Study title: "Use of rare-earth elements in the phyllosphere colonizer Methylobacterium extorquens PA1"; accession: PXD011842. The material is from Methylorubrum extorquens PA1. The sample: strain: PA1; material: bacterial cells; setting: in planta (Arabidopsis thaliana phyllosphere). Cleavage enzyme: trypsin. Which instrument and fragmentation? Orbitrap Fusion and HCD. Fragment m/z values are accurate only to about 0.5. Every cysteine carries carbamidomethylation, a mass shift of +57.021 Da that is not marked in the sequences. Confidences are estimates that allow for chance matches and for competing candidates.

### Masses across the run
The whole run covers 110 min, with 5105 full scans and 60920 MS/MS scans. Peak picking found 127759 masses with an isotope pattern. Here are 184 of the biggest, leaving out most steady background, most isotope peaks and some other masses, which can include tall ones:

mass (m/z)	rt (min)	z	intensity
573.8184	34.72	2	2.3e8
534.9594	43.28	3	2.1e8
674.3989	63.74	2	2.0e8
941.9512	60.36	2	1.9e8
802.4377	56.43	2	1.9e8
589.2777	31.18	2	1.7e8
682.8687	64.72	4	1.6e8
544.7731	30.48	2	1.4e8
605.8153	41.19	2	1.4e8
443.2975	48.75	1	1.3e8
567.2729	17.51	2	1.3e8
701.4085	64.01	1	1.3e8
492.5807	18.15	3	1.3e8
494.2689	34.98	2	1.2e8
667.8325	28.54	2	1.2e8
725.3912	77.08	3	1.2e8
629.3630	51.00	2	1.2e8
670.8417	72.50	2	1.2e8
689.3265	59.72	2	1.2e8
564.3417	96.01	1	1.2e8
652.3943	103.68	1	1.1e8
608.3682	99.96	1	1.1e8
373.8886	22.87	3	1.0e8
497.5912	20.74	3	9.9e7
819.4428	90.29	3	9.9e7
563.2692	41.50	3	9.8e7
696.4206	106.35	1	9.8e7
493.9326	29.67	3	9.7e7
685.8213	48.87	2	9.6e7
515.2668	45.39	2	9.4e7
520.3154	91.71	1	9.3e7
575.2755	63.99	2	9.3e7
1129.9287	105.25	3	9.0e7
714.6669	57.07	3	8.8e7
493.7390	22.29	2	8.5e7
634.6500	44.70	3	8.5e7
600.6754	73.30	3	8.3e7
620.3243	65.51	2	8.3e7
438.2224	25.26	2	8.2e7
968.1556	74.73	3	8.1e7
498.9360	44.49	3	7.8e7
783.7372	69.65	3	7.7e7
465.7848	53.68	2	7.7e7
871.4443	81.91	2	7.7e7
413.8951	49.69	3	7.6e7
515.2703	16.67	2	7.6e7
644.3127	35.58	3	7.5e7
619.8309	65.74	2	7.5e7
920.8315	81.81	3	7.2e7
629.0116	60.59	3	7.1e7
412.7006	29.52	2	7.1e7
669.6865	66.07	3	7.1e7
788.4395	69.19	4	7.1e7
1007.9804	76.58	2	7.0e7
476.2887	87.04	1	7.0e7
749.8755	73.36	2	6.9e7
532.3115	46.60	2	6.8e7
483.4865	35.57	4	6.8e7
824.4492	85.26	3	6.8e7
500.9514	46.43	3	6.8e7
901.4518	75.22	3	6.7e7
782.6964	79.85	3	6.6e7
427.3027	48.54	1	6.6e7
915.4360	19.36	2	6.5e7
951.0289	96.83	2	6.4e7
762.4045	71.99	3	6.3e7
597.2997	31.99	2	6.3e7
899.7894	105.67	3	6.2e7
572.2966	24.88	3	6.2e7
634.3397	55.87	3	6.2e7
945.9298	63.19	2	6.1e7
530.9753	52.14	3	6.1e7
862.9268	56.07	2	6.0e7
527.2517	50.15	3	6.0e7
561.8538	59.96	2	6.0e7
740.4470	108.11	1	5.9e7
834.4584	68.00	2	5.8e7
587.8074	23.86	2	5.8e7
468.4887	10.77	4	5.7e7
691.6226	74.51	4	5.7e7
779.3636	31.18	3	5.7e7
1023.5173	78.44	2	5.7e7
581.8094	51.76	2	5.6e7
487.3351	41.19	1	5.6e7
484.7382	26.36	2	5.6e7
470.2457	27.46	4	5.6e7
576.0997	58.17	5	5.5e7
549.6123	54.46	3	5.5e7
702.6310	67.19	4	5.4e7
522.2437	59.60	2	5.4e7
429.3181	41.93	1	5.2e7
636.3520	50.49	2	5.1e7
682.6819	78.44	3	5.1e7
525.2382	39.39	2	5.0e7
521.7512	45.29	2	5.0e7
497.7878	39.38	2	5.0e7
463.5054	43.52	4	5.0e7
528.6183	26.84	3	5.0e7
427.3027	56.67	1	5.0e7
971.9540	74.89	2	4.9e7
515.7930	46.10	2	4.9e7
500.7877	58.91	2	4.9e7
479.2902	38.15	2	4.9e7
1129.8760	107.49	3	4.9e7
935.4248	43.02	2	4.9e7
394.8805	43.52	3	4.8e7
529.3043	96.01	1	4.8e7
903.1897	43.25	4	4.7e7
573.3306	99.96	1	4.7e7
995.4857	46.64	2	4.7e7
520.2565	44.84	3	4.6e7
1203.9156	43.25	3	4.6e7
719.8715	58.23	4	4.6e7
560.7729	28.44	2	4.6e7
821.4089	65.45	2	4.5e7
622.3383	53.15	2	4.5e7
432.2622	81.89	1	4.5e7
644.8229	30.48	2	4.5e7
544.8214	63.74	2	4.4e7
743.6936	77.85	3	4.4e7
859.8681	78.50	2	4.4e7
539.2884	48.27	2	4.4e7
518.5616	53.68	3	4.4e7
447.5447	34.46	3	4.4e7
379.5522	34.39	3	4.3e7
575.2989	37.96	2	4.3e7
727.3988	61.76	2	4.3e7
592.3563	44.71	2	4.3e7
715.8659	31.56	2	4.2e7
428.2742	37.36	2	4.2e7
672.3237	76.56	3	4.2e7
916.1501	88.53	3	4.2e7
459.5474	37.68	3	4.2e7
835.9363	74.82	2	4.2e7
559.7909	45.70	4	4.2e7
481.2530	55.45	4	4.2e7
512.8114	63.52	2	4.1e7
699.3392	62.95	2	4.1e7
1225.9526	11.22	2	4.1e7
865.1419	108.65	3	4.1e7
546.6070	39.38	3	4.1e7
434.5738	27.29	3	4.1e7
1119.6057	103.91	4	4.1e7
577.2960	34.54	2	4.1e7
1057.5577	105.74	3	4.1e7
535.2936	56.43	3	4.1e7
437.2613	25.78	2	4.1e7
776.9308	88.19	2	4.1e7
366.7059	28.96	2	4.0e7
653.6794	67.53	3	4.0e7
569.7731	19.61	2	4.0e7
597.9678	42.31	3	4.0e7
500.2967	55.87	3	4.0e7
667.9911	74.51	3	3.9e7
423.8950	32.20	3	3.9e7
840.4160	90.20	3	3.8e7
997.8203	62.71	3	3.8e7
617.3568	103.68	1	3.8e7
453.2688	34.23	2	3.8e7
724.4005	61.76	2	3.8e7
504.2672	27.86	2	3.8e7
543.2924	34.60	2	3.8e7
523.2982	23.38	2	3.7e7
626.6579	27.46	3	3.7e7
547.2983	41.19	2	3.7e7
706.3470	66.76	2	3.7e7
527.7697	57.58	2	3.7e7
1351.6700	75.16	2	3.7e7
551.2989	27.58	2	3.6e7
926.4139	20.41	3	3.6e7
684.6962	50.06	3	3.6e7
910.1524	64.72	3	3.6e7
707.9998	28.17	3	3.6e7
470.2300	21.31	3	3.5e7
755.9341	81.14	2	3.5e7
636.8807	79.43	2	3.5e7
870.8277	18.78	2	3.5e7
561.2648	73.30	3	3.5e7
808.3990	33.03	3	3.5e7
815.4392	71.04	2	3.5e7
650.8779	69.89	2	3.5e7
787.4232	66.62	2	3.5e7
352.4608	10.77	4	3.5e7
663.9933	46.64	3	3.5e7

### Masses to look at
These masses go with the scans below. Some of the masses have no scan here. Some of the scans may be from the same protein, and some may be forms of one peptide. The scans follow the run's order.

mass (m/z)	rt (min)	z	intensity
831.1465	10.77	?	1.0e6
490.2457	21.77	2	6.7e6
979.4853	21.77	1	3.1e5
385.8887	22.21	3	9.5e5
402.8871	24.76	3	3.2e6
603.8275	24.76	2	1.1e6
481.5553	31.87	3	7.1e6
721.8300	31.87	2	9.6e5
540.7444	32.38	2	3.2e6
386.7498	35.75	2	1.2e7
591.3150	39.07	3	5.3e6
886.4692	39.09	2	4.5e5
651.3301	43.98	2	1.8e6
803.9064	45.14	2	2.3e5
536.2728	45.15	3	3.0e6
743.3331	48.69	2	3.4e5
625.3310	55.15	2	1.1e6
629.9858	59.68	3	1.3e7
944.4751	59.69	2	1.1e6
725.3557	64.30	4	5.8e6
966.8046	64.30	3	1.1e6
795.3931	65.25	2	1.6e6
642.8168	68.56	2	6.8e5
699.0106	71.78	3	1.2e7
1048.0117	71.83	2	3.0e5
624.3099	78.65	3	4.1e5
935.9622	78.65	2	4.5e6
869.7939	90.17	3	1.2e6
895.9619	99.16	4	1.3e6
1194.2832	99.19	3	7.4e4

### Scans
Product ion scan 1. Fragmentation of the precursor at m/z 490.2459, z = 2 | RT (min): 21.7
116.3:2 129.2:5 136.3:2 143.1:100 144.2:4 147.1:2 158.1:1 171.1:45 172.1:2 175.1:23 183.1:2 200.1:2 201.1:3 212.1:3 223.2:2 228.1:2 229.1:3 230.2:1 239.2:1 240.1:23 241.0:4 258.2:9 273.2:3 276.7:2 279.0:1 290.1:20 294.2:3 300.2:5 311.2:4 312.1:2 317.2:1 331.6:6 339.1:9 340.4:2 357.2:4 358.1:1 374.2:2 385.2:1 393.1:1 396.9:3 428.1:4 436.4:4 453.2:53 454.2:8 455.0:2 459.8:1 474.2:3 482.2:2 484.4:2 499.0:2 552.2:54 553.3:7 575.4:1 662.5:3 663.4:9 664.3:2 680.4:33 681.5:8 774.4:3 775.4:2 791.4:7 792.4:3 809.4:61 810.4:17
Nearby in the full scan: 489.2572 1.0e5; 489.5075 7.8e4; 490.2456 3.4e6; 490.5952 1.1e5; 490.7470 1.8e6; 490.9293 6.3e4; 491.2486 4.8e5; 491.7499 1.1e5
What each peak is: {"175.1": "y1 +R", "290.1": "y2 +D", "453.2": "y3 +Y", "552.2": "y4 +V", "276.7": "y4++", "680.4": "y5 +Q", "809.4": "y6 +E", "171.1": "b2 +AV", "300.2": "b3 +E", "428.1": "b4 +Q", "273.2": "y2-NH3", "663.4": "y5-NH3", "791.4": "y6-H2O", "143.1": "a2", "454.2": "y3 13C", "553.3": "y4 13C", "664.3": "y5-NH3 13C", "681.5": "y5 13C", "810.4": "y6 13C"}
Possible sequences:
1. AVEQVYDR - firm, 99%
Source protein: Putative zink-containing alcohol dehydrogenase (TK0001_3566, A0A2N9AS35, Methylorubrum extorquens)

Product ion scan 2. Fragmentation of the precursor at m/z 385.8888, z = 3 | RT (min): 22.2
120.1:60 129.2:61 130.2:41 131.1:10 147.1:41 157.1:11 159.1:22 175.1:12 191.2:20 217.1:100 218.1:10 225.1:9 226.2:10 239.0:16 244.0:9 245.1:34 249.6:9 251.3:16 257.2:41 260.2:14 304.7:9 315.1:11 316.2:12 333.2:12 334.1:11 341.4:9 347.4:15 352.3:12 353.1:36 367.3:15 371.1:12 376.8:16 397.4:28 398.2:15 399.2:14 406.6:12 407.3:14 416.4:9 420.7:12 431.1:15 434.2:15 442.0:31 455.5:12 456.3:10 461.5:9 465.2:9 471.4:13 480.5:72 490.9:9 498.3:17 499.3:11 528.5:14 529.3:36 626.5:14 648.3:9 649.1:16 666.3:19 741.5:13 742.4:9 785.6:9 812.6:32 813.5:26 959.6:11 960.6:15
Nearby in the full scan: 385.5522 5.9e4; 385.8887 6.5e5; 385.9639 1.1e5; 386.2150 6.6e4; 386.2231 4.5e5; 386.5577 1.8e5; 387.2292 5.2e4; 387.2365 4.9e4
What each peak is: {"147.1": "y1 +K", "260.2": "y2 +I", "397.4": "y3 +H", "498.3": "y4 +T", "626.5": "y5 +K", "741.5": "y6 +D", "812.6": "y7 +A", "959.6": "y8 +F", "480.5": "y8++", "529.3": "y9++ +P", "353.1": "y9+++", "129.2": "y1-H2O", "316.2": "a3", "120.1": "F immonium"}
Possible sequences:
1. VPFADKTHIK - firm, 99%
Source protein: Putative zink-containing alcohol dehydrogenase (TK0001_3566, A0A2N9AS35, Methylorubrum extorquens)

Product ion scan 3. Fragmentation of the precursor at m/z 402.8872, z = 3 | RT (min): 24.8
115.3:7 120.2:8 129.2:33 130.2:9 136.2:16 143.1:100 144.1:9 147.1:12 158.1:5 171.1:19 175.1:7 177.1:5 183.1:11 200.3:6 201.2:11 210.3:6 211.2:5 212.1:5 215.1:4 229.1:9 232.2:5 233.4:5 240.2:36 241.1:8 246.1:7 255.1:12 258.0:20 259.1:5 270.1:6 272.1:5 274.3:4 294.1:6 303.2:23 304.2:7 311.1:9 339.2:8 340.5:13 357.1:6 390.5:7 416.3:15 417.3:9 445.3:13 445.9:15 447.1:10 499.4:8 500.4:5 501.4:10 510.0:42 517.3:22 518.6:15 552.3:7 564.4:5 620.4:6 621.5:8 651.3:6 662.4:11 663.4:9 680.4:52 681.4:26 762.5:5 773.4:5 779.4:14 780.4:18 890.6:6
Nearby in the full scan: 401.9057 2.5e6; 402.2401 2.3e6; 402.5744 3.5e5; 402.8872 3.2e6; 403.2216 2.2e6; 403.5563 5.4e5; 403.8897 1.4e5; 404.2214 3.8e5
Compared with scan 1, this peptide measures about 227.16 Da heavier. Recurring here: that scan's b2. Moved by the same mass: that scan's y2 to 517.3 (y4 here), y3 to 680.4 (y5 here), y4 to 779.4 (y6 here).
What each peak is: {"147.1": "y1 +K", "246.1": "y2 +V", "517.3": "y4 +DR", "680.4": "y5 +Y", "779.4": "y6 +V", "303.2": "y7+++ +Q", "171.1": "b2 +AV", "129.2": "y1-H2O", "445.3": "y7-H2O++", "510.0": "y8-H2O++", "143.1": "a2", "272.1": "a3", "136.2": "Y immonium", "681.4": "y5 13C"}
Possible sequences:
1. AVEQVYDRVK - firm, 99%
Source protein: Putative zink-containing alcohol dehydrogenase (TK0001_3566, A0A2N9AS35, Methylorubrum extorquens)

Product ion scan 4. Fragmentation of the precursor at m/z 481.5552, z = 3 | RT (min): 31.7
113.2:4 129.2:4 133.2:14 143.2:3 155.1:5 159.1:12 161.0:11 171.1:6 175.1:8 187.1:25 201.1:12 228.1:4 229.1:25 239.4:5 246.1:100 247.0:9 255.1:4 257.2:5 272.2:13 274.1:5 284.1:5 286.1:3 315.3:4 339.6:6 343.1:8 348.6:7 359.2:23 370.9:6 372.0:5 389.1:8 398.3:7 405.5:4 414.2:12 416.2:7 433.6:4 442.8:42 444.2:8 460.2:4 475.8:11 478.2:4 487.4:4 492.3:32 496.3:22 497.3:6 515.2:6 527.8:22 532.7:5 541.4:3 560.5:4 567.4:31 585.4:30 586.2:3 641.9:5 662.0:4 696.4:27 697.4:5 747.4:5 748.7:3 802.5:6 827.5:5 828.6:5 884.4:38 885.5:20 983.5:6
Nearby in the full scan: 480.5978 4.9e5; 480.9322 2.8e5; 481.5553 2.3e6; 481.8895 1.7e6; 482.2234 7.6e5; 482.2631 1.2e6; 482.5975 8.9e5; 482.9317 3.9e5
What each peak is: {"175.1": "y1 +R", "272.2": "y2 +P", "359.2": "y3 +S", "496.3": "y4 +H", "567.4": "y5 +A", "284.1": "y5++", "696.4": "y6 +E", "348.6": "y6++", "827.5": "y7 +M", "414.2": "y7++", "884.4": "y8 +G", "442.8": "y8++", "983.5": "y9 +V", "492.3": "y9++", "527.8": "y10++ +A", "585.4": "y11++ +D", "641.9": "y12++ +I", "274.1": "b2 +CI", "389.1": "b3 +D", "460.2": "b4 +A", "747.4": "b7 +VGM", "478.2": "y4-H2O", "246.1": "a2", "475.8": "precursor-H2O+++", "497.3": "y4 13C", "697.4": "y6 13C", "885.5": "y8 13C"}
Possible sequences:
1. CIDAVGMEAHSPR - firm, 99%
Source protein: Putative zink-containing alcohol dehydrogenase (TK0001_3566, A0A2N9AS35, Methylorubrum extorquens)

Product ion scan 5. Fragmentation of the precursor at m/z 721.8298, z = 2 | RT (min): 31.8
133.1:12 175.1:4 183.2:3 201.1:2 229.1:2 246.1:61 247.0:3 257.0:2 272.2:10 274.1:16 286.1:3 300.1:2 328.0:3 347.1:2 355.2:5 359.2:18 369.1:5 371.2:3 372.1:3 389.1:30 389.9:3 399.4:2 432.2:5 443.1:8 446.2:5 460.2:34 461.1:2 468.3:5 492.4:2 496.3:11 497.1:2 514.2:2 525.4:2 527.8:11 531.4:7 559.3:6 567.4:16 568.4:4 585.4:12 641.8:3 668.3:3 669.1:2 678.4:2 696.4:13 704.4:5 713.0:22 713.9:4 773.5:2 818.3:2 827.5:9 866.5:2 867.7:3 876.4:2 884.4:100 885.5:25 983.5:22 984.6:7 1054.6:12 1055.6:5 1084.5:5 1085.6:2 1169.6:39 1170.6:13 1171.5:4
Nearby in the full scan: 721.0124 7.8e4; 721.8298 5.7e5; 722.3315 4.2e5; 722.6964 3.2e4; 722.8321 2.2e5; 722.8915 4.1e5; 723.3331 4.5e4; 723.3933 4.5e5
Same neutral mass as scan 4, in a different charge state and at about the same time. Shared peaks include scan 4's y6, y7, y8, y9, y9++, y10++, y11++ and y12++.
What each peak is: {"175.1": "y1 +R", "272.2": "y2 +P", "359.2": "y3 +S", "496.3": "y4 +H", "567.4": "y5 +A", "696.4": "y6 +E", "827.5": "y7 +M", "884.4": "y8 +G", "983.5": "y9 +V", "492.4": "y9++", "1054.6": "y10 +A", "527.8": "y10++", "1169.6": "y11 +D", "585.4": "y11++", "641.8": "y12++ +I", "274.1": "b2 +CI", "389.1": "b3 +D", "460.2": "b4 +A", "559.3": "b5 +V", "876.4": "b8 +GME", "1084.5": "b10 +AH", "1171.5": "b11 +S", "678.4": "y6-H2O", "866.5": "y8-H2O", "371.2": "b3-H2O", "133.1": "a1", "246.1": "a2", "432.2": "a4", "713.0": "precursor-H2O++", "389.9": "b3 13C", "461.1": "b4 13C", "497.1": "y4 13C", "568.4": "y5 13C", "885.5": "y8 13C", "984.6": "y9 13C", "1055.6": "y10 13C", "1085.6": "b10 13C", "1170.6": "y11 13C"}
Possible sequences:
1. CIDAVGMEAHSPR - firm, 99%
Source protein: Putative zink-containing alcohol dehydrogenase (TK0001_3566, A0A2N9AS35, Methylorubrum extorquens)

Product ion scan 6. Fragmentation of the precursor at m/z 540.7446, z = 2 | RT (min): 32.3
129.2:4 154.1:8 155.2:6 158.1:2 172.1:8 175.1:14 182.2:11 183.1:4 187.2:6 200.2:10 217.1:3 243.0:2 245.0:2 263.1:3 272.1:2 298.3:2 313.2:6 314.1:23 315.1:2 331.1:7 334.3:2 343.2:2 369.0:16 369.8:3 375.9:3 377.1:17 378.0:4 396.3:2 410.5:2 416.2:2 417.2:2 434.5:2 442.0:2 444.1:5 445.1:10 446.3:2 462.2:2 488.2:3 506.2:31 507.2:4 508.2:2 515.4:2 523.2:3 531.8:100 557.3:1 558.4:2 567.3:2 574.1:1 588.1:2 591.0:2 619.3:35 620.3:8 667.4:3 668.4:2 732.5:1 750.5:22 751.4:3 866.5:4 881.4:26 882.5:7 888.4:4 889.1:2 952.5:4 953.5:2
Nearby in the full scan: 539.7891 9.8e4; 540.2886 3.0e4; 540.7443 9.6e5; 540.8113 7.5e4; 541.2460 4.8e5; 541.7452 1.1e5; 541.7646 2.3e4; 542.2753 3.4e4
What each peak is: {"175.1": "y1 +R", "377.1": "y3 +SD", "506.2": "y4 +E", "619.3": "y5 +L", "750.5": "y6 +M", "375.9": "y6++", "881.4": "y7 +M", "952.5": "y8 +A", "200.2": "b2 +QA", "331.1": "b3 +M", "462.2": "b4 +M", "272.1": "y2-H2O", "488.2": "y4-H2O", "182.2": "b2-H2O", "313.2": "b3-H2O", "314.1": "b3-NH3", "444.1": "b4-H2O", "445.1": "b4-NH3", "888.4": "b8-H2O", "172.1": "a2", "531.8": "precursor-H2O++", "378.0": "y3 13C", "446.3": "b4-NH3 13C", "507.2": "y4 13C", "620.3": "y5 13C", "751.4": "y6 13C", "882.5": "y7 13C", "953.5": "y8 13C"}
Possible sequences:
1. QAMMLESDR - firm, 99%
Source protein: Putative zink-containing alcohol dehydrogenase (TK0001_3566, A0A2N9AS35, Methylorubrum extorquens)

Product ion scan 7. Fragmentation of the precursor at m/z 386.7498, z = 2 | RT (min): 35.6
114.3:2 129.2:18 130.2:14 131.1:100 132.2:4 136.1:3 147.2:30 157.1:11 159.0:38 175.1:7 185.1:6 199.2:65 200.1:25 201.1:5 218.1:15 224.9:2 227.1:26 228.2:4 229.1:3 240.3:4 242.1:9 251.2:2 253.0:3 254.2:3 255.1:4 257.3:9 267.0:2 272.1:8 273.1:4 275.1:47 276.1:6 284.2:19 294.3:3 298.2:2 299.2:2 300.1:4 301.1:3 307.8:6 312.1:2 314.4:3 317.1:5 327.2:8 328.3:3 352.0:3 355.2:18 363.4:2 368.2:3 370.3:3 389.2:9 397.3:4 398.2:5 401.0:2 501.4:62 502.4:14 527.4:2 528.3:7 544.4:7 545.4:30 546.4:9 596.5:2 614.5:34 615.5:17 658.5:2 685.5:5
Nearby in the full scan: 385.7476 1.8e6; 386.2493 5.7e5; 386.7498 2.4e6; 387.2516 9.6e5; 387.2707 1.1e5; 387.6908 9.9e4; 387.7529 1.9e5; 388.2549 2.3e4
What each peak is: {"147.2": "y1 +K", "218.1": "y2 +A", "275.1": "y3 +G", "501.4": "y5 +LL", "614.5": "y6 +I", "685.5": "y7 +A", "159.0": "b2 +SA", "272.1": "b3 +I", "129.2": "y1-H2O", "370.3": "y4-H2O", "254.2": "b3-H2O", "131.1": "a2", "502.4": "y5 13C", "615.5": "y6 13C"}
Possible sequences:
1. SAILLGAK - fair, 65%
2. SALLLGAK - speculative, 35%
I/L variants: identical fragment masses.
Source protein: Putative zink-containing alcohol dehydrogenase (TK0001_3566, A0A2N9AS35, Methylorubrum extorquens)

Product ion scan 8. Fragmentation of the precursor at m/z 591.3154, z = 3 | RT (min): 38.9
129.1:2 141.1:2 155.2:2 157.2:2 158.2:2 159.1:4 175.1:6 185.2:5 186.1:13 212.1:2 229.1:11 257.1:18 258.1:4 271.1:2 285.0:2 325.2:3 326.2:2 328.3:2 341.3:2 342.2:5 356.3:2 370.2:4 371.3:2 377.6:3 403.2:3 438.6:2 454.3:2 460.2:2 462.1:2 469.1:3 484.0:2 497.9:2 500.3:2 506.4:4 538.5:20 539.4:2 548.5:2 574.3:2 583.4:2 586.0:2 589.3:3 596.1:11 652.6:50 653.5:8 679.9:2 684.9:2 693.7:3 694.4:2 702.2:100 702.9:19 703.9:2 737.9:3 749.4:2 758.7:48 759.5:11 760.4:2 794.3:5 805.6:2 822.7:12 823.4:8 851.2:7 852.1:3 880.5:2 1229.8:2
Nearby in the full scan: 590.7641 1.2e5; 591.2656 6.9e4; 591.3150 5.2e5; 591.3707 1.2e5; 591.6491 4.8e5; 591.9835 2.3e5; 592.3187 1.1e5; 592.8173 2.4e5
What each peak is: {"175.1": "y1 +R", "403.2": "y3 +VE", "589.3": "y5 +SV", "538.5": "y9++", "596.1": "y10++ +D", "652.6": "y11++ +I", "702.2": "y12++ +V", "758.7": "y13++ +I", "822.7": "y15++ +GA", "851.2": "y16++ +G", "129.1": "b2 +AG", "186.1": "b3 +G", "257.1": "b4 +A", "370.2": "b5 +I", "583.4": "b12-H2O++", "229.1": "a4", "342.2": "a5"}
Possible sequences:
1. AGGAIVIDNSRESVVER - firm, 99%
Source protein: Putative zink-containing alcohol dehydrogenase (TK0001_3566, A0A2N9AS35, Methylorubrum extorquens)

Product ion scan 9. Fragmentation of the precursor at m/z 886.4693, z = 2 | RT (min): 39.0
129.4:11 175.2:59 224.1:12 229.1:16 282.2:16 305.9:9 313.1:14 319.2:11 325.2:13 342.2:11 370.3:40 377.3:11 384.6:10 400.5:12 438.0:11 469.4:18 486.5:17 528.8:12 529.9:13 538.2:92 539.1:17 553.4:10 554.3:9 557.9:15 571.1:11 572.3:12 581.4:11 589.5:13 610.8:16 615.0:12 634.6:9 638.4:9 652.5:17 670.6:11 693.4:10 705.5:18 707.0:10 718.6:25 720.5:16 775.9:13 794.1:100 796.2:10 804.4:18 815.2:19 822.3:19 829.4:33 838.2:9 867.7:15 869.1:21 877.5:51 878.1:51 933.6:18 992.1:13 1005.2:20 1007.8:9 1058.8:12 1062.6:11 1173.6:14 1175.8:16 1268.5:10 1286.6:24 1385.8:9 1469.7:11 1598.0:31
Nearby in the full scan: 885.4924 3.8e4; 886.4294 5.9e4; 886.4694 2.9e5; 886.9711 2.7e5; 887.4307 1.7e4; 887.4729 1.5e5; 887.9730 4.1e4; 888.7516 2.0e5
Same neutral mass as scan 8, in a different charge state and at about the same time. The peaks in common include that scan's b5, y1, y5, y9++ and y11++.
What each peak is: {"175.2": "y1 +R", "589.5": "y5", "718.6": "y6 +E", "538.2": "y9++ +NSR", "652.5": "y11++ +ID", "794.1": "y14++ +AIV", "370.3": "b5", "469.4": "b6 +V", "1598.0": "b16", "1173.6": "y10-NH3", "1385.8": "y12-NH3", "877.5": "precursor-H2O++"}
Possible sequences:
1. AGGAIVIDNSRESVVER - firm, 99%
Source protein: Putative zink-containing alcohol dehydrogenase (TK0001_3566, A0A2N9AS35, Methylorubrum extorquens)

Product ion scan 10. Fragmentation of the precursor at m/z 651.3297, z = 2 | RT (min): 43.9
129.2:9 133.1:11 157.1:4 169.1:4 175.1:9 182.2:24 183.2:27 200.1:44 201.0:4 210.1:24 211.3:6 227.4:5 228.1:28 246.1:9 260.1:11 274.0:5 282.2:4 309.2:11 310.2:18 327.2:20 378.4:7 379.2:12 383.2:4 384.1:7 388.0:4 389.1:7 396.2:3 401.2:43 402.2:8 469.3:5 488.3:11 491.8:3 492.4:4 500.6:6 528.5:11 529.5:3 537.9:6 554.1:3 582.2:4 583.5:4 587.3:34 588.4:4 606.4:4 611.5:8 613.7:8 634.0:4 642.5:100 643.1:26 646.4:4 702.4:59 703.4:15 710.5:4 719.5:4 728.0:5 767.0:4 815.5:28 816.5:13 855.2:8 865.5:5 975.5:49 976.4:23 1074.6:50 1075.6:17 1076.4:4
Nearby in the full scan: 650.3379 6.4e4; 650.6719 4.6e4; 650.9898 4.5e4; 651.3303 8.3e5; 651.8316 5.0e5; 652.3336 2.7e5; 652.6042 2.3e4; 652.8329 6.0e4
What each peak is: {"175.1": "y1 +R", "401.2": "y3 +PE", "587.3": "y5 +SV", "702.4": "y6 +D", "815.5": "y7 +I", "975.5": "y8 +C", "488.3": "y8++", "1074.6": "y9 +V", "537.9": "y9++", "228.1": "b2 +QV", "327.2": "b3 +V", "157.1": "y1-H2O", "383.2": "y3-H2O", "384.1": "y3-NH3", "210.1": "b2-H2O", "309.2": "b3-H2O", "310.2": "b3-NH3", "469.3": "b4-H2O", "582.2": "b5-H2O", "200.1": "a2", "642.5": "precursor-H2O++", "643.1": "precursor-NH3++", "402.2": "y3 13C", "588.4": "y5 13C", "703.4": "y6 13C", "816.5": "y7 13C", "976.4": "y8 13C", "1075.6": "y9 13C"}
Possible sequences:
1. QVVCIDSVPER - firm, 99%
Source protein: Putative zink-containing alcohol dehydrogenase (TK0001_3566, A0A2N9AS35, Methylorubrum extorquens)

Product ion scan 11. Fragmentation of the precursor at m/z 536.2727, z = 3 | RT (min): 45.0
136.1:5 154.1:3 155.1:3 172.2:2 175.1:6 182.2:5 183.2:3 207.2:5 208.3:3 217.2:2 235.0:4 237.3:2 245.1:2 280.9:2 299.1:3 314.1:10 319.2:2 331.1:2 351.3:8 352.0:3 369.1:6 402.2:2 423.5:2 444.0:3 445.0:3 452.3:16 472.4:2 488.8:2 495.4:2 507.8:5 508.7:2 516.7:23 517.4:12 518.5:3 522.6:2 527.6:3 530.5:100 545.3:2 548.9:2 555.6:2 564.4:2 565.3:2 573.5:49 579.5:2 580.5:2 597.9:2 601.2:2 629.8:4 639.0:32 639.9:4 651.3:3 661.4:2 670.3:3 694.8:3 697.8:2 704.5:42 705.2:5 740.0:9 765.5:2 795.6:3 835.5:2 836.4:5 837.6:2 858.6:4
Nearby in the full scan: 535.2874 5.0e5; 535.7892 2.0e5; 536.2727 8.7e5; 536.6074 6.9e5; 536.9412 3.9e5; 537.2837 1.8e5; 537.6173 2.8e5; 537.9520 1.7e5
What each peak is: {"175.1": "y1 +R", "545.3": "y5", "351.3": "y6++ +R", "452.3": "y8++ +SD", "516.7": "y9++ +E", "573.5": "y10++ +L", "639.0": "y11++ +M", "704.5": "y12++ +M", "740.0": "y13++ +A", "314.1": "b3-NH3", "172.2": "a2", "530.5": "precursor-H2O+++"}
Possible sequences:
1. QAMMLESDRASVLR - firm, 99%
Source protein: Putative zink-containing alcohol dehydrogenase (TK0001_3566, A0A2N9AS35, Methylorubrum extorquens)

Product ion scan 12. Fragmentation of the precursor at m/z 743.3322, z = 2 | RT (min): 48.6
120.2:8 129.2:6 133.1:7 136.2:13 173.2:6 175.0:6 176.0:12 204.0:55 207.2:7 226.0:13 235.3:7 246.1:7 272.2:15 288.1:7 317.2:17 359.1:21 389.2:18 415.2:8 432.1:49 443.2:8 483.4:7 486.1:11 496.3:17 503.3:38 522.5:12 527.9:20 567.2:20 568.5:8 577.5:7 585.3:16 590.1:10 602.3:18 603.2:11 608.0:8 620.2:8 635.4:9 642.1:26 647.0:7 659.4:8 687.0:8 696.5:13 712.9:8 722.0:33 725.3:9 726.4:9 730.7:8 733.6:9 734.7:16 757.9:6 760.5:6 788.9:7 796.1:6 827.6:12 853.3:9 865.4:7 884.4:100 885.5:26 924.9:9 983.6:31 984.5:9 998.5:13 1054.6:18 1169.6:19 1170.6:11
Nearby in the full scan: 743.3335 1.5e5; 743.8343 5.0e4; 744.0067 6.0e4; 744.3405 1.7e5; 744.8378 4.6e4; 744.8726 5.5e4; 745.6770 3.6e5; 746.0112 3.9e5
Against scan 5, this peptide measures about 43.00 Da heavier. Recurring here: that scan's y6, y7, y8, y9, y10, y10++, y11 and y12++. Moved by the same mass: that scan's b2 to 317.2, b3 to 432.1, b4 to 503.3, b5 to 602.3.
What each peak is: {"175.0": "y1 +R", "272.2": "y2 +P", "359.1": "y3 +S", "496.3": "y4 +H", "567.2": "y5 +A", "696.5": "y6 +E", "827.6": "y7 +M", "884.4": "y8 +G", "983.6": "y9 +V", "1054.6": "y10 +A", "527.9": "y10++", "1169.6": "y11 +D", "642.1": "y12++ +I", "204.0": "b1 +(+43.01)-C", "317.2": "b2 +I", "432.1": "b3 +D", "503.3": "b4 +A", "602.3": "b5 +V", "659.4": "b6 +G", "608.0": "b11++", "483.4": "y9-H2O++", "176.0": "a1", "585.3": "y11++ or b5-NH3", "885.5": "y8 13C", "984.5": "y9 13C", "1170.6": "y11 13C"}
Possible sequences:
1. (+43.01)-CIDAVGMEAHSPR - good, 90%
Source protein: Putative zink-containing alcohol dehydrogenase (TK0001_3566, A0A2N9AS35, Methylorubrum extorquens)

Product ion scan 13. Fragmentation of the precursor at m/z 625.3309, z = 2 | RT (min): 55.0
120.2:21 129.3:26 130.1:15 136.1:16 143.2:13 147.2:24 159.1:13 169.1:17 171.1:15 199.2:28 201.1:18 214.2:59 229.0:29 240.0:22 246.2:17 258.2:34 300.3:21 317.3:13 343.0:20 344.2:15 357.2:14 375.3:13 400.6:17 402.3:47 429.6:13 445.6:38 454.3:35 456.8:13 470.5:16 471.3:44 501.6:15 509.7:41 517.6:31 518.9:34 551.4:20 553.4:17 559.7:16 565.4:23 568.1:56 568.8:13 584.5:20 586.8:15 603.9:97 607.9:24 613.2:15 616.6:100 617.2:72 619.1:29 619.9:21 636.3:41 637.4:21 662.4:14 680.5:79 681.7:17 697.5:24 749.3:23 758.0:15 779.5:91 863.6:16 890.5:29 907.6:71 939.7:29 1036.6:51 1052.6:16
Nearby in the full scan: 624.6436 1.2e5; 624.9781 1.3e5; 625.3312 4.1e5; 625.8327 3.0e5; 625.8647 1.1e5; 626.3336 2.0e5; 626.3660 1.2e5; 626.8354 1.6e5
Against scan 3, the neutral mass is about 43.01 Da heavier. The peaks in common include that scan's y1, y2, y4, y5 and y6. Shifted by that mass: scan 3's b2 to 214.2.
What each peak is: {"147.2": "y1 +K", "246.2": "y2 +V", "402.3": "y3 +R", "517.6": "y4 +D", "680.5": "y5 +Y", "779.5": "y6 +V", "907.6": "y7 +Q", "1036.6": "y8 +E", "518.9": "y8++", "214.2": "b2 +(+43.01)-AV", "343.0": "b3 +E", "471.3": "b4 +Q", "129.3": "y1-H2O", "890.5": "y7-NH3", "553.4": "b5-NH3", "454.3": "b4-NH3 or y7++", "616.6": "precursor-H2O++", "617.2": "precursor-NH3++", "136.1": "Y immonium", "681.7": "y5 13C"}
Possible sequences:
1. (+43.01)-AVEQVYDRVK - good, 85%
Source protein: Putative zink-containing alcohol dehydrogenase (TK0001_3566, A0A2N9AS35, Methylorubrum extorquens)

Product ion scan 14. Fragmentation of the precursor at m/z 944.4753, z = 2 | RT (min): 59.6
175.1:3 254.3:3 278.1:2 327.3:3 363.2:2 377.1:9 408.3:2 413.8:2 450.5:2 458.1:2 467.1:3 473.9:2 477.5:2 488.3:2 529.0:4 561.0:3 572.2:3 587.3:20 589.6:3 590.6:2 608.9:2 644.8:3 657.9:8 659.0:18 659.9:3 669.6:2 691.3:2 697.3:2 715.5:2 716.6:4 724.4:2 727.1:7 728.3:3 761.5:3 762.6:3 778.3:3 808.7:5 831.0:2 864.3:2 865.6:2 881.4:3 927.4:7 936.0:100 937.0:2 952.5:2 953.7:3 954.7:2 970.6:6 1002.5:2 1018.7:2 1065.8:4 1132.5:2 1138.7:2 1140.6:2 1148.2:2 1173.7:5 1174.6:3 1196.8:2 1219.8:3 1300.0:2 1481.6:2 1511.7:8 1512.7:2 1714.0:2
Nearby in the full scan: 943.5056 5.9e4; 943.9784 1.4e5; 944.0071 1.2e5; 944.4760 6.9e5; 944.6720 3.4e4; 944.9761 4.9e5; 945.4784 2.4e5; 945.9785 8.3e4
Compared with scan 10, the neutral mass is about 586.29 Da heavier. Recurring here: that scan's b3 and y1. Moved by the same mass: scan 10's y5 to 1173.7 (y10 here).
What each peak is: {"175.1": "y1 +R", "377.1": "y3 +MA", "761.5": "y6 +RLD", "1173.7": "y10", "644.8": "y11++ +D", "327.3": "b3 +QVV", "1511.7": "b13", "697.3": "b6-H2O", "572.2": "a5", "587.3": "y10++ or y5-H2O", "1174.6": "y10 13C", "1512.7": "b13 13C"}
Possible sequences:
1. QVVCIDSVPERLDMAR - good, 90%
Source protein: Putative zink-containing alcohol dehydrogenase (TK0001_3566, A0A2N9AS35, Methylorubrum extorquens)

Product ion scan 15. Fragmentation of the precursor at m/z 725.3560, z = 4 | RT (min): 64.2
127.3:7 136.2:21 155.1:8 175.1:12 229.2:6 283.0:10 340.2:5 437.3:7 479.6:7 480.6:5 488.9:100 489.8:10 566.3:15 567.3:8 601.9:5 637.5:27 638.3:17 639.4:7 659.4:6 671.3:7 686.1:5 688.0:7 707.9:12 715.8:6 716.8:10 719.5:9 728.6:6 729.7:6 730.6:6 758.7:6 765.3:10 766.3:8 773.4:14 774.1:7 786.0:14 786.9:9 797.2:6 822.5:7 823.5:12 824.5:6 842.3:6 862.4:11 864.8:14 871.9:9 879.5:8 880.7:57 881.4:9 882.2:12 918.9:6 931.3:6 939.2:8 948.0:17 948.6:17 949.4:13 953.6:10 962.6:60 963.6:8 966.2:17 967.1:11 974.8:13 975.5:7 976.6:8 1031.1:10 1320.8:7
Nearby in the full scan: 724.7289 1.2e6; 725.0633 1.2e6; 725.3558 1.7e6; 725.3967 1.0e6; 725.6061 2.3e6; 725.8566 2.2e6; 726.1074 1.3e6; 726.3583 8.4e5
What each peak is: {"175.1": "y1 +R", "437.3": "y3 +YV", "566.3": "y4 +E", "637.5": "y5 +A", "765.3": "y6 +Q", "879.5": "y8 +GG", "976.6": "y9 +P", "488.9": "y9++", "716.8": "b14++", "773.4": "b15++ +L", "823.5": "b16++ +T", "880.7": "b18++ +GG", "862.4": "y8-NH3", "229.2": "b2-H2O", "136.2": "Y immonium"}
Possible sequences:
1. VFGHGTAGLFGYSHLTGGYPGGQAEYVR - good, 90%
Source protein: Putative zink-containing alcohol dehydrogenase (TK0001_3566, A0A2N9AS35, Methylorubrum extorquens)

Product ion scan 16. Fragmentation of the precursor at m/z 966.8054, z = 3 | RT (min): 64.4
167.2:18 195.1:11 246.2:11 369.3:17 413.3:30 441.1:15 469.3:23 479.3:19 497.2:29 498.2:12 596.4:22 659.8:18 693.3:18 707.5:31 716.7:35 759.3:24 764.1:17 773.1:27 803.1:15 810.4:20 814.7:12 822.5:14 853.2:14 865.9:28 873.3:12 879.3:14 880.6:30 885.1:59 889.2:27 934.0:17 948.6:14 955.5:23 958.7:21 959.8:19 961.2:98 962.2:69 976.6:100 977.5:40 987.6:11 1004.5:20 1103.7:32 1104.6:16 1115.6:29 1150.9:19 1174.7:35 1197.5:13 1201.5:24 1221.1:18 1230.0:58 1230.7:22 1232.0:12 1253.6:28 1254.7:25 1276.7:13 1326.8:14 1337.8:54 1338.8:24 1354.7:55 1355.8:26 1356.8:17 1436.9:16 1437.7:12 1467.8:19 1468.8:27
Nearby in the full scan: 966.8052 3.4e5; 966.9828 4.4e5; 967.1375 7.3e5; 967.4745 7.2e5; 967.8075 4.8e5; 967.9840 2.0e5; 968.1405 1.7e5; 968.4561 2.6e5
The same neutral mass as scan 15, in a different charge state and at about the same time. The peaks in common include scan 15's b14++, b15++, b18++, y8 and y9.
What each peak is: {"822.5": "y7", "879.3": "y8 +G", "976.6": "y9 +P", "1253.6": "y12 +GGY", "1354.7": "y13 +T", "1467.8": "y14 +L", "803.1": "y15++ +H", "1150.9": "y22++", "1201.5": "y23++ +T", "1230.0": "y24++ +G", "865.9": "y25+++ +H", "1326.8": "y26++ +G", "885.1": "y26+++", "934.0": "y27+++ +F", "441.1": "b4", "987.6": "b10", "716.7": "b14++", "773.1": "b15++ +L", "880.6": "b18++ +TGG", "693.3": "b21+++ +YPG", "1232.0": "b25++", "1337.8": "y13-NH3", "1276.7": "b13-H2O", "707.5": "b14-H2O++", "764.1": "b15-H2O++", "961.2": "precursor-H2O+++", "977.5": "y9 13C", "1254.7": "y12 13C", "1338.8": "y13-NH3 13C", "1355.8": "y13 13C"}
Possible sequences:
1. VFGHGTAGLFGYSHLTGGYPGGQAEYVR - firm, 99%
Source protein: Putative zink-containing alcohol dehydrogenase (TK0001_3566, A0A2N9AS35, Methylorubrum extorquens)

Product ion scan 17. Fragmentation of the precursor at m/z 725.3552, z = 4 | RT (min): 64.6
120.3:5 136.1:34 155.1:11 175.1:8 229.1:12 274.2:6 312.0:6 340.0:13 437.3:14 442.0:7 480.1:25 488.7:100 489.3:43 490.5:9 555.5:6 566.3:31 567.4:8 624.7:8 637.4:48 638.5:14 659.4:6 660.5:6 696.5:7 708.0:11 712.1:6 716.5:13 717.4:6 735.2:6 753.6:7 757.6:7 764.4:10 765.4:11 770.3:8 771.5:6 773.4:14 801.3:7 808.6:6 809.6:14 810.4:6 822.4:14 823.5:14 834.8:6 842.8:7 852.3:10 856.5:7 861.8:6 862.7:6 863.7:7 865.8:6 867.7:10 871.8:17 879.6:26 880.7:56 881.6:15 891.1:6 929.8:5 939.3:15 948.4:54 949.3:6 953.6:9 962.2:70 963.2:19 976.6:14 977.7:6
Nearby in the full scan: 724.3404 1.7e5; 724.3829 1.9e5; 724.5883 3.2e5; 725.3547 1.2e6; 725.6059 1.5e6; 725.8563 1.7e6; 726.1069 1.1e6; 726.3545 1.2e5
Same neutral mass as scan 16, in a different charge state and at about the same time. Recurring here: that scan's b14++, b18++, y7, y8 and y9.
What each peak is: {"175.1": "y1 +R", "274.2": "y2 +V", "437.3": "y3 +Y", "566.3": "y4 +E", "637.4": "y5 +A", "765.4": "y6 +Q", "822.4": "y7 +G", "879.6": "y8 +G", "976.6": "y9 +P", "488.7": "y9++", "716.5": "b14++", "823.5": "b16++ +LT", "852.3": "b17++ +G", "880.7": "b18++ +G", "962.2": "b19++ +Y", "229.1": "b2-H2O", "136.1": "Y immonium", "567.4": "y4 13C", "638.5": "y5 13C", "977.7": "y9 13C"}
Possible sequences:
1. VFGHGTAGLFGYSHLTGGYPGGQAEYVR - firm, 99%
Source protein: Putative zink-containing alcohol dehydrogenase (TK0001_3566, A0A2N9AS35, Methylorubrum extorquens)

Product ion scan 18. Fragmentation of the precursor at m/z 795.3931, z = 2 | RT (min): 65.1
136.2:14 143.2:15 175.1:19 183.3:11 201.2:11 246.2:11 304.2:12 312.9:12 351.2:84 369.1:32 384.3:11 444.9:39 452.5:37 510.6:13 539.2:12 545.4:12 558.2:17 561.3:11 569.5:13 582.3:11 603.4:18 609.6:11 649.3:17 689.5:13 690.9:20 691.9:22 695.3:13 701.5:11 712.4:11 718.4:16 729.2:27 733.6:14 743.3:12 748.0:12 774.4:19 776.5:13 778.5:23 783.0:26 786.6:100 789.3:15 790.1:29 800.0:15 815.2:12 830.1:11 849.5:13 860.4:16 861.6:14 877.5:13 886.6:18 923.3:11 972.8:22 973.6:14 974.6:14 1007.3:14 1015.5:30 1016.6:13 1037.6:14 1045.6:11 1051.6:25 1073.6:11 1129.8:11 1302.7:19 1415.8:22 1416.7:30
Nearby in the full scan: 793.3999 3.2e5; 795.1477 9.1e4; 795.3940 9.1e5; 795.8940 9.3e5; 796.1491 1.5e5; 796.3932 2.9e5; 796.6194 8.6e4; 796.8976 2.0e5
Compared with scan 11, this peptide measures about 17.02 Da lighter. The peaks in common include that scan's y1, y5 and y8++.
What each peak is: {"175.1": "y1 +R", "545.4": "y5", "701.5": "y6 +R", "452.5": "y8++ +SD", "183.3": "b2 +(-17.03)-QA", "444.9": "b4 +MM", "558.2": "b5 +L", "774.4": "b7 +ES", "1045.6": "b9 +DR", "1302.7": "b12 +ASV", "1415.8": "b13 +L", "369.1": "y3-H2O", "886.6": "y8-NH3", "1015.5": "y9-NH3", "786.6": "precursor-H2O++", "1016.6": "y9-NH3 13C"}
Possible sequences:
1. (-17.03)-QAMMLESDRASVLR - firm, 99%
Source protein: Putative zink-containing alcohol dehydrogenase (TK0001_3566, A0A2N9AS35, Methylorubrum extorquens)

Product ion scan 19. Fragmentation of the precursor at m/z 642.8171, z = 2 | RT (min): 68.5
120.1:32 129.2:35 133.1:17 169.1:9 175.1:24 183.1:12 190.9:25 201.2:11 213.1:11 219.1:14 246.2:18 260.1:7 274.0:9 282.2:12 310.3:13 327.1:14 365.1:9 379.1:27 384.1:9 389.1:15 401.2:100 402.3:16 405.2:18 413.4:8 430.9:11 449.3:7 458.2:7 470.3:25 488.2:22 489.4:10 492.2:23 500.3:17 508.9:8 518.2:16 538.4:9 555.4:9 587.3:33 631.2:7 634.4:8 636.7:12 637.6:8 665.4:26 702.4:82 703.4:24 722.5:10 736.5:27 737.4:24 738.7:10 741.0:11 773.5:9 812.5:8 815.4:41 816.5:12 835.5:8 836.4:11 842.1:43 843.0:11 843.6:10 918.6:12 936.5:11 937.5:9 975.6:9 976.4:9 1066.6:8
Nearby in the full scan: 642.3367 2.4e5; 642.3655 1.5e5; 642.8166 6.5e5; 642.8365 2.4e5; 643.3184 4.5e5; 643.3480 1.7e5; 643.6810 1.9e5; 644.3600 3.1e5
Relative to scan 10, this peptide measures about 17.03 Da lighter. The peaks in common include scan 10's y1, y3, y5, y6, y7 and y8. Shifted by that mass: scan 10's b3 to 310.3.
What each peak is: {"175.1": "y1 +R", "401.2": "y3 +PE", "500.3": "y4 +V", "587.3": "y5 +S", "702.4": "y6 +D", "815.4": "y7 +I", "975.6": "y8 +C", "310.3": "b3 +(-17.03)-QVV", "470.3": "b4 +C", "183.1": "a2", "282.2": "a3", "402.3": "y3 13C", "703.4": "y6 13C", "816.5": "y7 13C"}
Possible sequences:
1. (-17.03)-QVVCIDSVPER - firm, 99%
Source protein: Putative zink-containing alcohol dehydrogenase (TK0001_3566, A0A2N9AS35, Methylorubrum extorquens)

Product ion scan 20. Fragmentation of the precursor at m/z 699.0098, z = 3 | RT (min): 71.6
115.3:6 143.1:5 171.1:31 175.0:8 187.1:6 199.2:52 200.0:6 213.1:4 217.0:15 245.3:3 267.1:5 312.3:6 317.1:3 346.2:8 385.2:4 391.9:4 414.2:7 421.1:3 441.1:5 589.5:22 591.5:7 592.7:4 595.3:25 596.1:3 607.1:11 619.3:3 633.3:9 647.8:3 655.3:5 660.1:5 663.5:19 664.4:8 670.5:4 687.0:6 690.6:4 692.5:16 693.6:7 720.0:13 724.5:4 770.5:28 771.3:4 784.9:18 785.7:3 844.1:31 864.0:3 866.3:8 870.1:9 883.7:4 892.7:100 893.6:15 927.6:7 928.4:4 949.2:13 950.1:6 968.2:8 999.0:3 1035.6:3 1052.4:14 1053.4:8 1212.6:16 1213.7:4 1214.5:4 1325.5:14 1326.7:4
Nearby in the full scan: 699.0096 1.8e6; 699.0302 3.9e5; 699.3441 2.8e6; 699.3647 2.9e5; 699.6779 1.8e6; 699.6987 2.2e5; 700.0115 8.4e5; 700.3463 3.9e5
What each peak is: {"175.0": "y1 +R", "866.3": "y6", "1052.4": "y8 +GE", "1212.6": "y9 +C", "1325.5": "y10 +I", "663.5": "y10++", "720.0": "y11++ +I", "844.1": "y13++ +FT", "892.7": "y14++ +P", "595.3": "y14+++", "949.2": "y15++ +I", "633.3": "y15+++", "199.2": "b2 +VV", "312.3": "b3 +I", "883.7": "b8", "589.5": "y14-H2O+++", "171.1": "a2", "770.5": "b7 or y12++", "1053.4": "y8 13C", "1213.7": "y9 13C", "1326.7": "y10 13C"}
Possible sequences:
1. VVIPFTIICGECDQCKR - firm, 98%
Source protein: Putative zink-containing alcohol dehydrogenase (TK0001_3566, A0A2N9AS35, Methylorubrum extorquens)

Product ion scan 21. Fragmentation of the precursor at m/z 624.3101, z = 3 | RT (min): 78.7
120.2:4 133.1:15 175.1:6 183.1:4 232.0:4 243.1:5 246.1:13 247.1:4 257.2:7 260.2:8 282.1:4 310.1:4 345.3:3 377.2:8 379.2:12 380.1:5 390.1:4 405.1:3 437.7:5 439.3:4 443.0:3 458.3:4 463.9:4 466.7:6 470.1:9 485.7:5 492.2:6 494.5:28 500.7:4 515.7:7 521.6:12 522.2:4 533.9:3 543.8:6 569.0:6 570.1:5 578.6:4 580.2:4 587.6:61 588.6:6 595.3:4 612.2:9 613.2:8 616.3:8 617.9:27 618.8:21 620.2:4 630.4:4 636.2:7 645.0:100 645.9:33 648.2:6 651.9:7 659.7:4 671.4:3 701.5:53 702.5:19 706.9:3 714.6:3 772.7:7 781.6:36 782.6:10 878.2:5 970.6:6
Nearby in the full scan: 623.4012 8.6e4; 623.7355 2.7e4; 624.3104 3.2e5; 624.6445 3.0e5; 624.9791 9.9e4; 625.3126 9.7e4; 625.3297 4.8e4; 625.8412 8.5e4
Relative to scan 14, this peptide measures about 17.03 Da lighter. Shared peaks include that scan's y1, y3 and y11++. Shifted by that mass: scan 14's b3 to 310.1.
What each peak is: {"175.1": "y1 +R", "246.1": "y2 +A", "377.2": "y3 +M", "492.2": "y4 +D", "494.5": "y8++", "543.8": "y9++ +V", "645.0": "y11++ +DS", "701.5": "y12++ +I", "781.6": "y13++ +C", "521.6": "y13+++", "310.1": "b3 +(-17.03)-QVV", "470.1": "b4 +C", "183.1": "a2", "587.6": "y10++ or y15+++"}
Possible sequences:
1. (-17.03)-QVVCIDSVPERLDMAR - firm, 99%
Source protein: Putative zink-containing alcohol dehydrogenase (TK0001_3566, A0A2N9AS35, Methylorubrum extorquens)

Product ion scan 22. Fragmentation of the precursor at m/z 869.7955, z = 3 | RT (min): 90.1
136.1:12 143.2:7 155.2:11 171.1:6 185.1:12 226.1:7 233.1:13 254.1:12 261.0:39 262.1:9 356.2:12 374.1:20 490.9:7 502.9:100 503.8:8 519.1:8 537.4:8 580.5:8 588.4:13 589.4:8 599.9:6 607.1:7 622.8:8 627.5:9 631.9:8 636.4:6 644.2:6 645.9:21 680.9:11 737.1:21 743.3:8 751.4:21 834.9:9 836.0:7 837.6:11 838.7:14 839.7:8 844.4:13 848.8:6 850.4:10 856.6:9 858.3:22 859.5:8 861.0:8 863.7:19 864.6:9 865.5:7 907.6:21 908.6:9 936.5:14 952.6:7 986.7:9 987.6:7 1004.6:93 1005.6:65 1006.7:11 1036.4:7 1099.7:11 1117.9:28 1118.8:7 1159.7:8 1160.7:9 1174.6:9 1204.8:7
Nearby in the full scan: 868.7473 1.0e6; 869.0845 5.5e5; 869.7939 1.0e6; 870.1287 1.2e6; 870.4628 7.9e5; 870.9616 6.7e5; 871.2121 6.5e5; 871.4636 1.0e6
What each peak is: {"588.4": "y6", "751.4": "y7 +Y", "850.4": "y8 +V", "907.6": "y9 +G", "1004.6": "y10 +P", "502.9": "y10++", "1204.8": "y12 +SI", "986.7": "y19++", "1036.4": "y20++ +V", "1117.9": "y21++ +Y", "1174.6": "y22++ +I", "261.0": "b2 +EM", "374.1": "b3 +I", "537.4": "b4 +Y", "636.4": "b5 +V", "952.6": "b7 +CR", "645.9": "b11++", "1099.7": "y11-H2O", "356.2": "b3-H2O", "1159.7": "b10-H2O", "737.1": "b13-H2O++", "233.1": "a2", "136.1": "Y immonium", "908.6": "y9 13C", "1005.6": "y10 13C"}
Possible sequences:
1. EMIYVCRPAGILSIPGVYGGLVDK - fair, 65%
2. EMIYVCRPAGIISIPGVYGGLVDK - speculative, 35%
I/L variants: identical fragment masses.
Source protein: Putative zink-containing alcohol dehydrogenase (TK0001_3566, A0A2N9AS35, Methylorubrum extorquens)

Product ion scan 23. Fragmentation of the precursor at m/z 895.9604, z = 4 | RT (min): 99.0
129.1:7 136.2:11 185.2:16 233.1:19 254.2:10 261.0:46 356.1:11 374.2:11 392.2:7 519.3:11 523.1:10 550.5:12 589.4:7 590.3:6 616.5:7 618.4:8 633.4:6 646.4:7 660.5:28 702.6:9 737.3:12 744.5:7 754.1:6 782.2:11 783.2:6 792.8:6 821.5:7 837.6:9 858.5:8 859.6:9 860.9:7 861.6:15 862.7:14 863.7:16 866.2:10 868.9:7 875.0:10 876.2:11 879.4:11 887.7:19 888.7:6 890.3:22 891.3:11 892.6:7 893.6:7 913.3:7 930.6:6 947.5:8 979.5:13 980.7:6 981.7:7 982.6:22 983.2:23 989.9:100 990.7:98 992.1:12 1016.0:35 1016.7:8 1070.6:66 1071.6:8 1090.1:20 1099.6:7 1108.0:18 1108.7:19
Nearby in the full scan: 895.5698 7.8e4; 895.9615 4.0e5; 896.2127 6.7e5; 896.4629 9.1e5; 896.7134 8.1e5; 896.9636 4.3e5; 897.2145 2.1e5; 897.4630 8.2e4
What each peak is: {"392.2": "y3 +MNK", "633.4": "y6 +GAL", "861.6": "y8 +PM", "989.9": "y19++", "982.6": "y28+++", "1016.0": "y29+++ +V", "589.4": "b10++", "702.6": "b12++ +IL", "879.4": "b16++", "129.1": "y1-H2O", "356.1": "b3-H2O", "233.1": "a2", "261.0": "y2 or b2", "374.2": "b3 or y3-H2O", "136.2": "Y immonium"}
Possible sequences:
1. EMIYVCRPAGILSIPGVYGGLVDKMPMGALMNK - firm, 99%
Source protein: Putative zink-containing alcohol dehydrogenase (TK0001_3566, A0A2N9AS35, Methylorubrum extorquens)

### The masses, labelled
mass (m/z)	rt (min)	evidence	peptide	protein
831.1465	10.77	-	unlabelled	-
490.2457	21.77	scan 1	AVEQVYDR	Putative zink-containing alcohol dehydrogenase (A0A2N9AS35)
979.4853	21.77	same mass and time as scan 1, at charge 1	AVEQVYDR	Putative zink-containing alcohol dehydrogenase (A0A2N9AS35)
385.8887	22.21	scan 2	VPFADKTHIK	Putative zink-containing alcohol dehydrogenase (A0A2N9AS35)
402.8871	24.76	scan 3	AVEQVYDRVK	Putative zink-containing alcohol dehydrogenase (A0A2N9AS35)
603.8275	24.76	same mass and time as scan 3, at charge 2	AVEQVYDRVK	Putative zink-containing alcohol dehydrogenase (A0A2N9AS35)
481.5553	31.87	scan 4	CIDAVGMEAHSPR	Putative zink-containing alcohol dehydrogenase (A0A2N9AS35)
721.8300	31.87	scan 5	CIDAVGMEAHSPR	Putative zink-containing alcohol dehydrogenase (A0A2N9AS35)
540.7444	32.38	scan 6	QAMMLESDR	Putative zink-containing alcohol dehydrogenase (A0A2N9AS35)
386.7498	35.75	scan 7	SAILLGAK (I or L uncertain)	Putative zink-containing alcohol dehydrogenase (A0A2N9AS35)
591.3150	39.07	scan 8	AGGAIVIDNSRESVVER	Putative zink-containing alcohol dehydrogenase (A0A2N9AS35)
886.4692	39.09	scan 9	AGGAIVIDNSRESVVER	Putative zink-containing alcohol dehydrogenase (A0A2N9AS35)
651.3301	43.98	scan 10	QVVCIDSVPER	Putative zink-containing alcohol dehydrogenase (A0A2N9AS35)
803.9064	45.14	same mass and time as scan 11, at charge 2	QAMMLESDRASVLR	Putative zink-containing alcohol dehydrogenase (A0A2N9AS35)
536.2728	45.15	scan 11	QAMMLESDRASVLR	Putative zink-containing alcohol dehydrogenase (A0A2N9AS35)
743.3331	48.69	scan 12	(+43.01)-CIDAVGMEAHSPR	Putative zink-containing alcohol dehydrogenase (A0A2N9AS35)
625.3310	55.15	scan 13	(+43.01)-AVEQVYDRVK	Putative zink-containing alcohol dehydrogenase (A0A2N9AS35)
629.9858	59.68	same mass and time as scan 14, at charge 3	QVVCIDSVPERLDMAR	Putative zink-containing alcohol dehydrogenase (A0A2N9AS35)
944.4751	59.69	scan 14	QVVCIDSVPERLDMAR	Putative zink-containing alcohol dehydrogenase (A0A2N9AS35)
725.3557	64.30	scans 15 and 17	VFGHGTAGLFGYSHLTGGYPGGQAEYVR	Putative zink-containing alcohol dehydrogenase (A0A2N9AS35)
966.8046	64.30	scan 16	VFGHGTAGLFGYSHLTGGYPGGQAEYVR	Putative zink-containing alcohol dehydrogenase (A0A2N9AS35)
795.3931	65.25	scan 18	(-17.03)-QAMMLESDRASVLR	Putative zink-containing alcohol dehydrogenase (A0A2N9AS35)
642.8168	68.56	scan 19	(-17.03)-QVVCIDSVPER	Putative zink-containing alcohol dehydrogenase (A0A2N9AS35)
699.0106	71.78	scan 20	VVIPFTIICGECDQCKR	Putative zink-containing alcohol dehydrogenase (A0A2N9AS35)
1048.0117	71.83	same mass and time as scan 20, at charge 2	VVIPFTIICGECDQCKR	Putative zink-containing alcohol dehydrogenase (A0A2N9AS35)
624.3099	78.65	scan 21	(-17.03)-QVVCIDSVPERLDMAR	Putative zink-containing alcohol dehydrogenase (A0A2N9AS35)
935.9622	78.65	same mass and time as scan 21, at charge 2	(-17.03)-QVVCIDSVPERLDMAR	Putative zink-containing alcohol dehydrogenase (A0A2N9AS35)
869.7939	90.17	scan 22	EMIYVCRPAGILSIPGVYGGLVDK (I or L uncertain)	Putative zink-containing alcohol dehydrogenase (A0A2N9AS35)
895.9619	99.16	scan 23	EMIYVCRPAGILSIPGVYGGLVDKMPMGALMNK	Putative zink-containing alcohol dehydrogenase (A0A2N9AS35)
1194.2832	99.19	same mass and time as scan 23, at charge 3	EMIYVCRPAGILSIPGVYGGLVDKMPMGALMNK	Putative zink-containing alcohol dehydrogenase (A0A2N9AS35)

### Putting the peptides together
- Scans 1, 2, 3, 4, 5, 6, 7, 8, 9, 10, 11, 12, 13, 14, 15, 16, 17, 18, 19, 20, 21, 22 and 23: 14 peptides of Putative zink-containing alcohol dehydrogenase (TK0001_3566, A0A2N9AS35, Methylorubrum extorquens). These scans cover residues 83-99, 118-155, 205-245 and 258-327 of its 390 residues.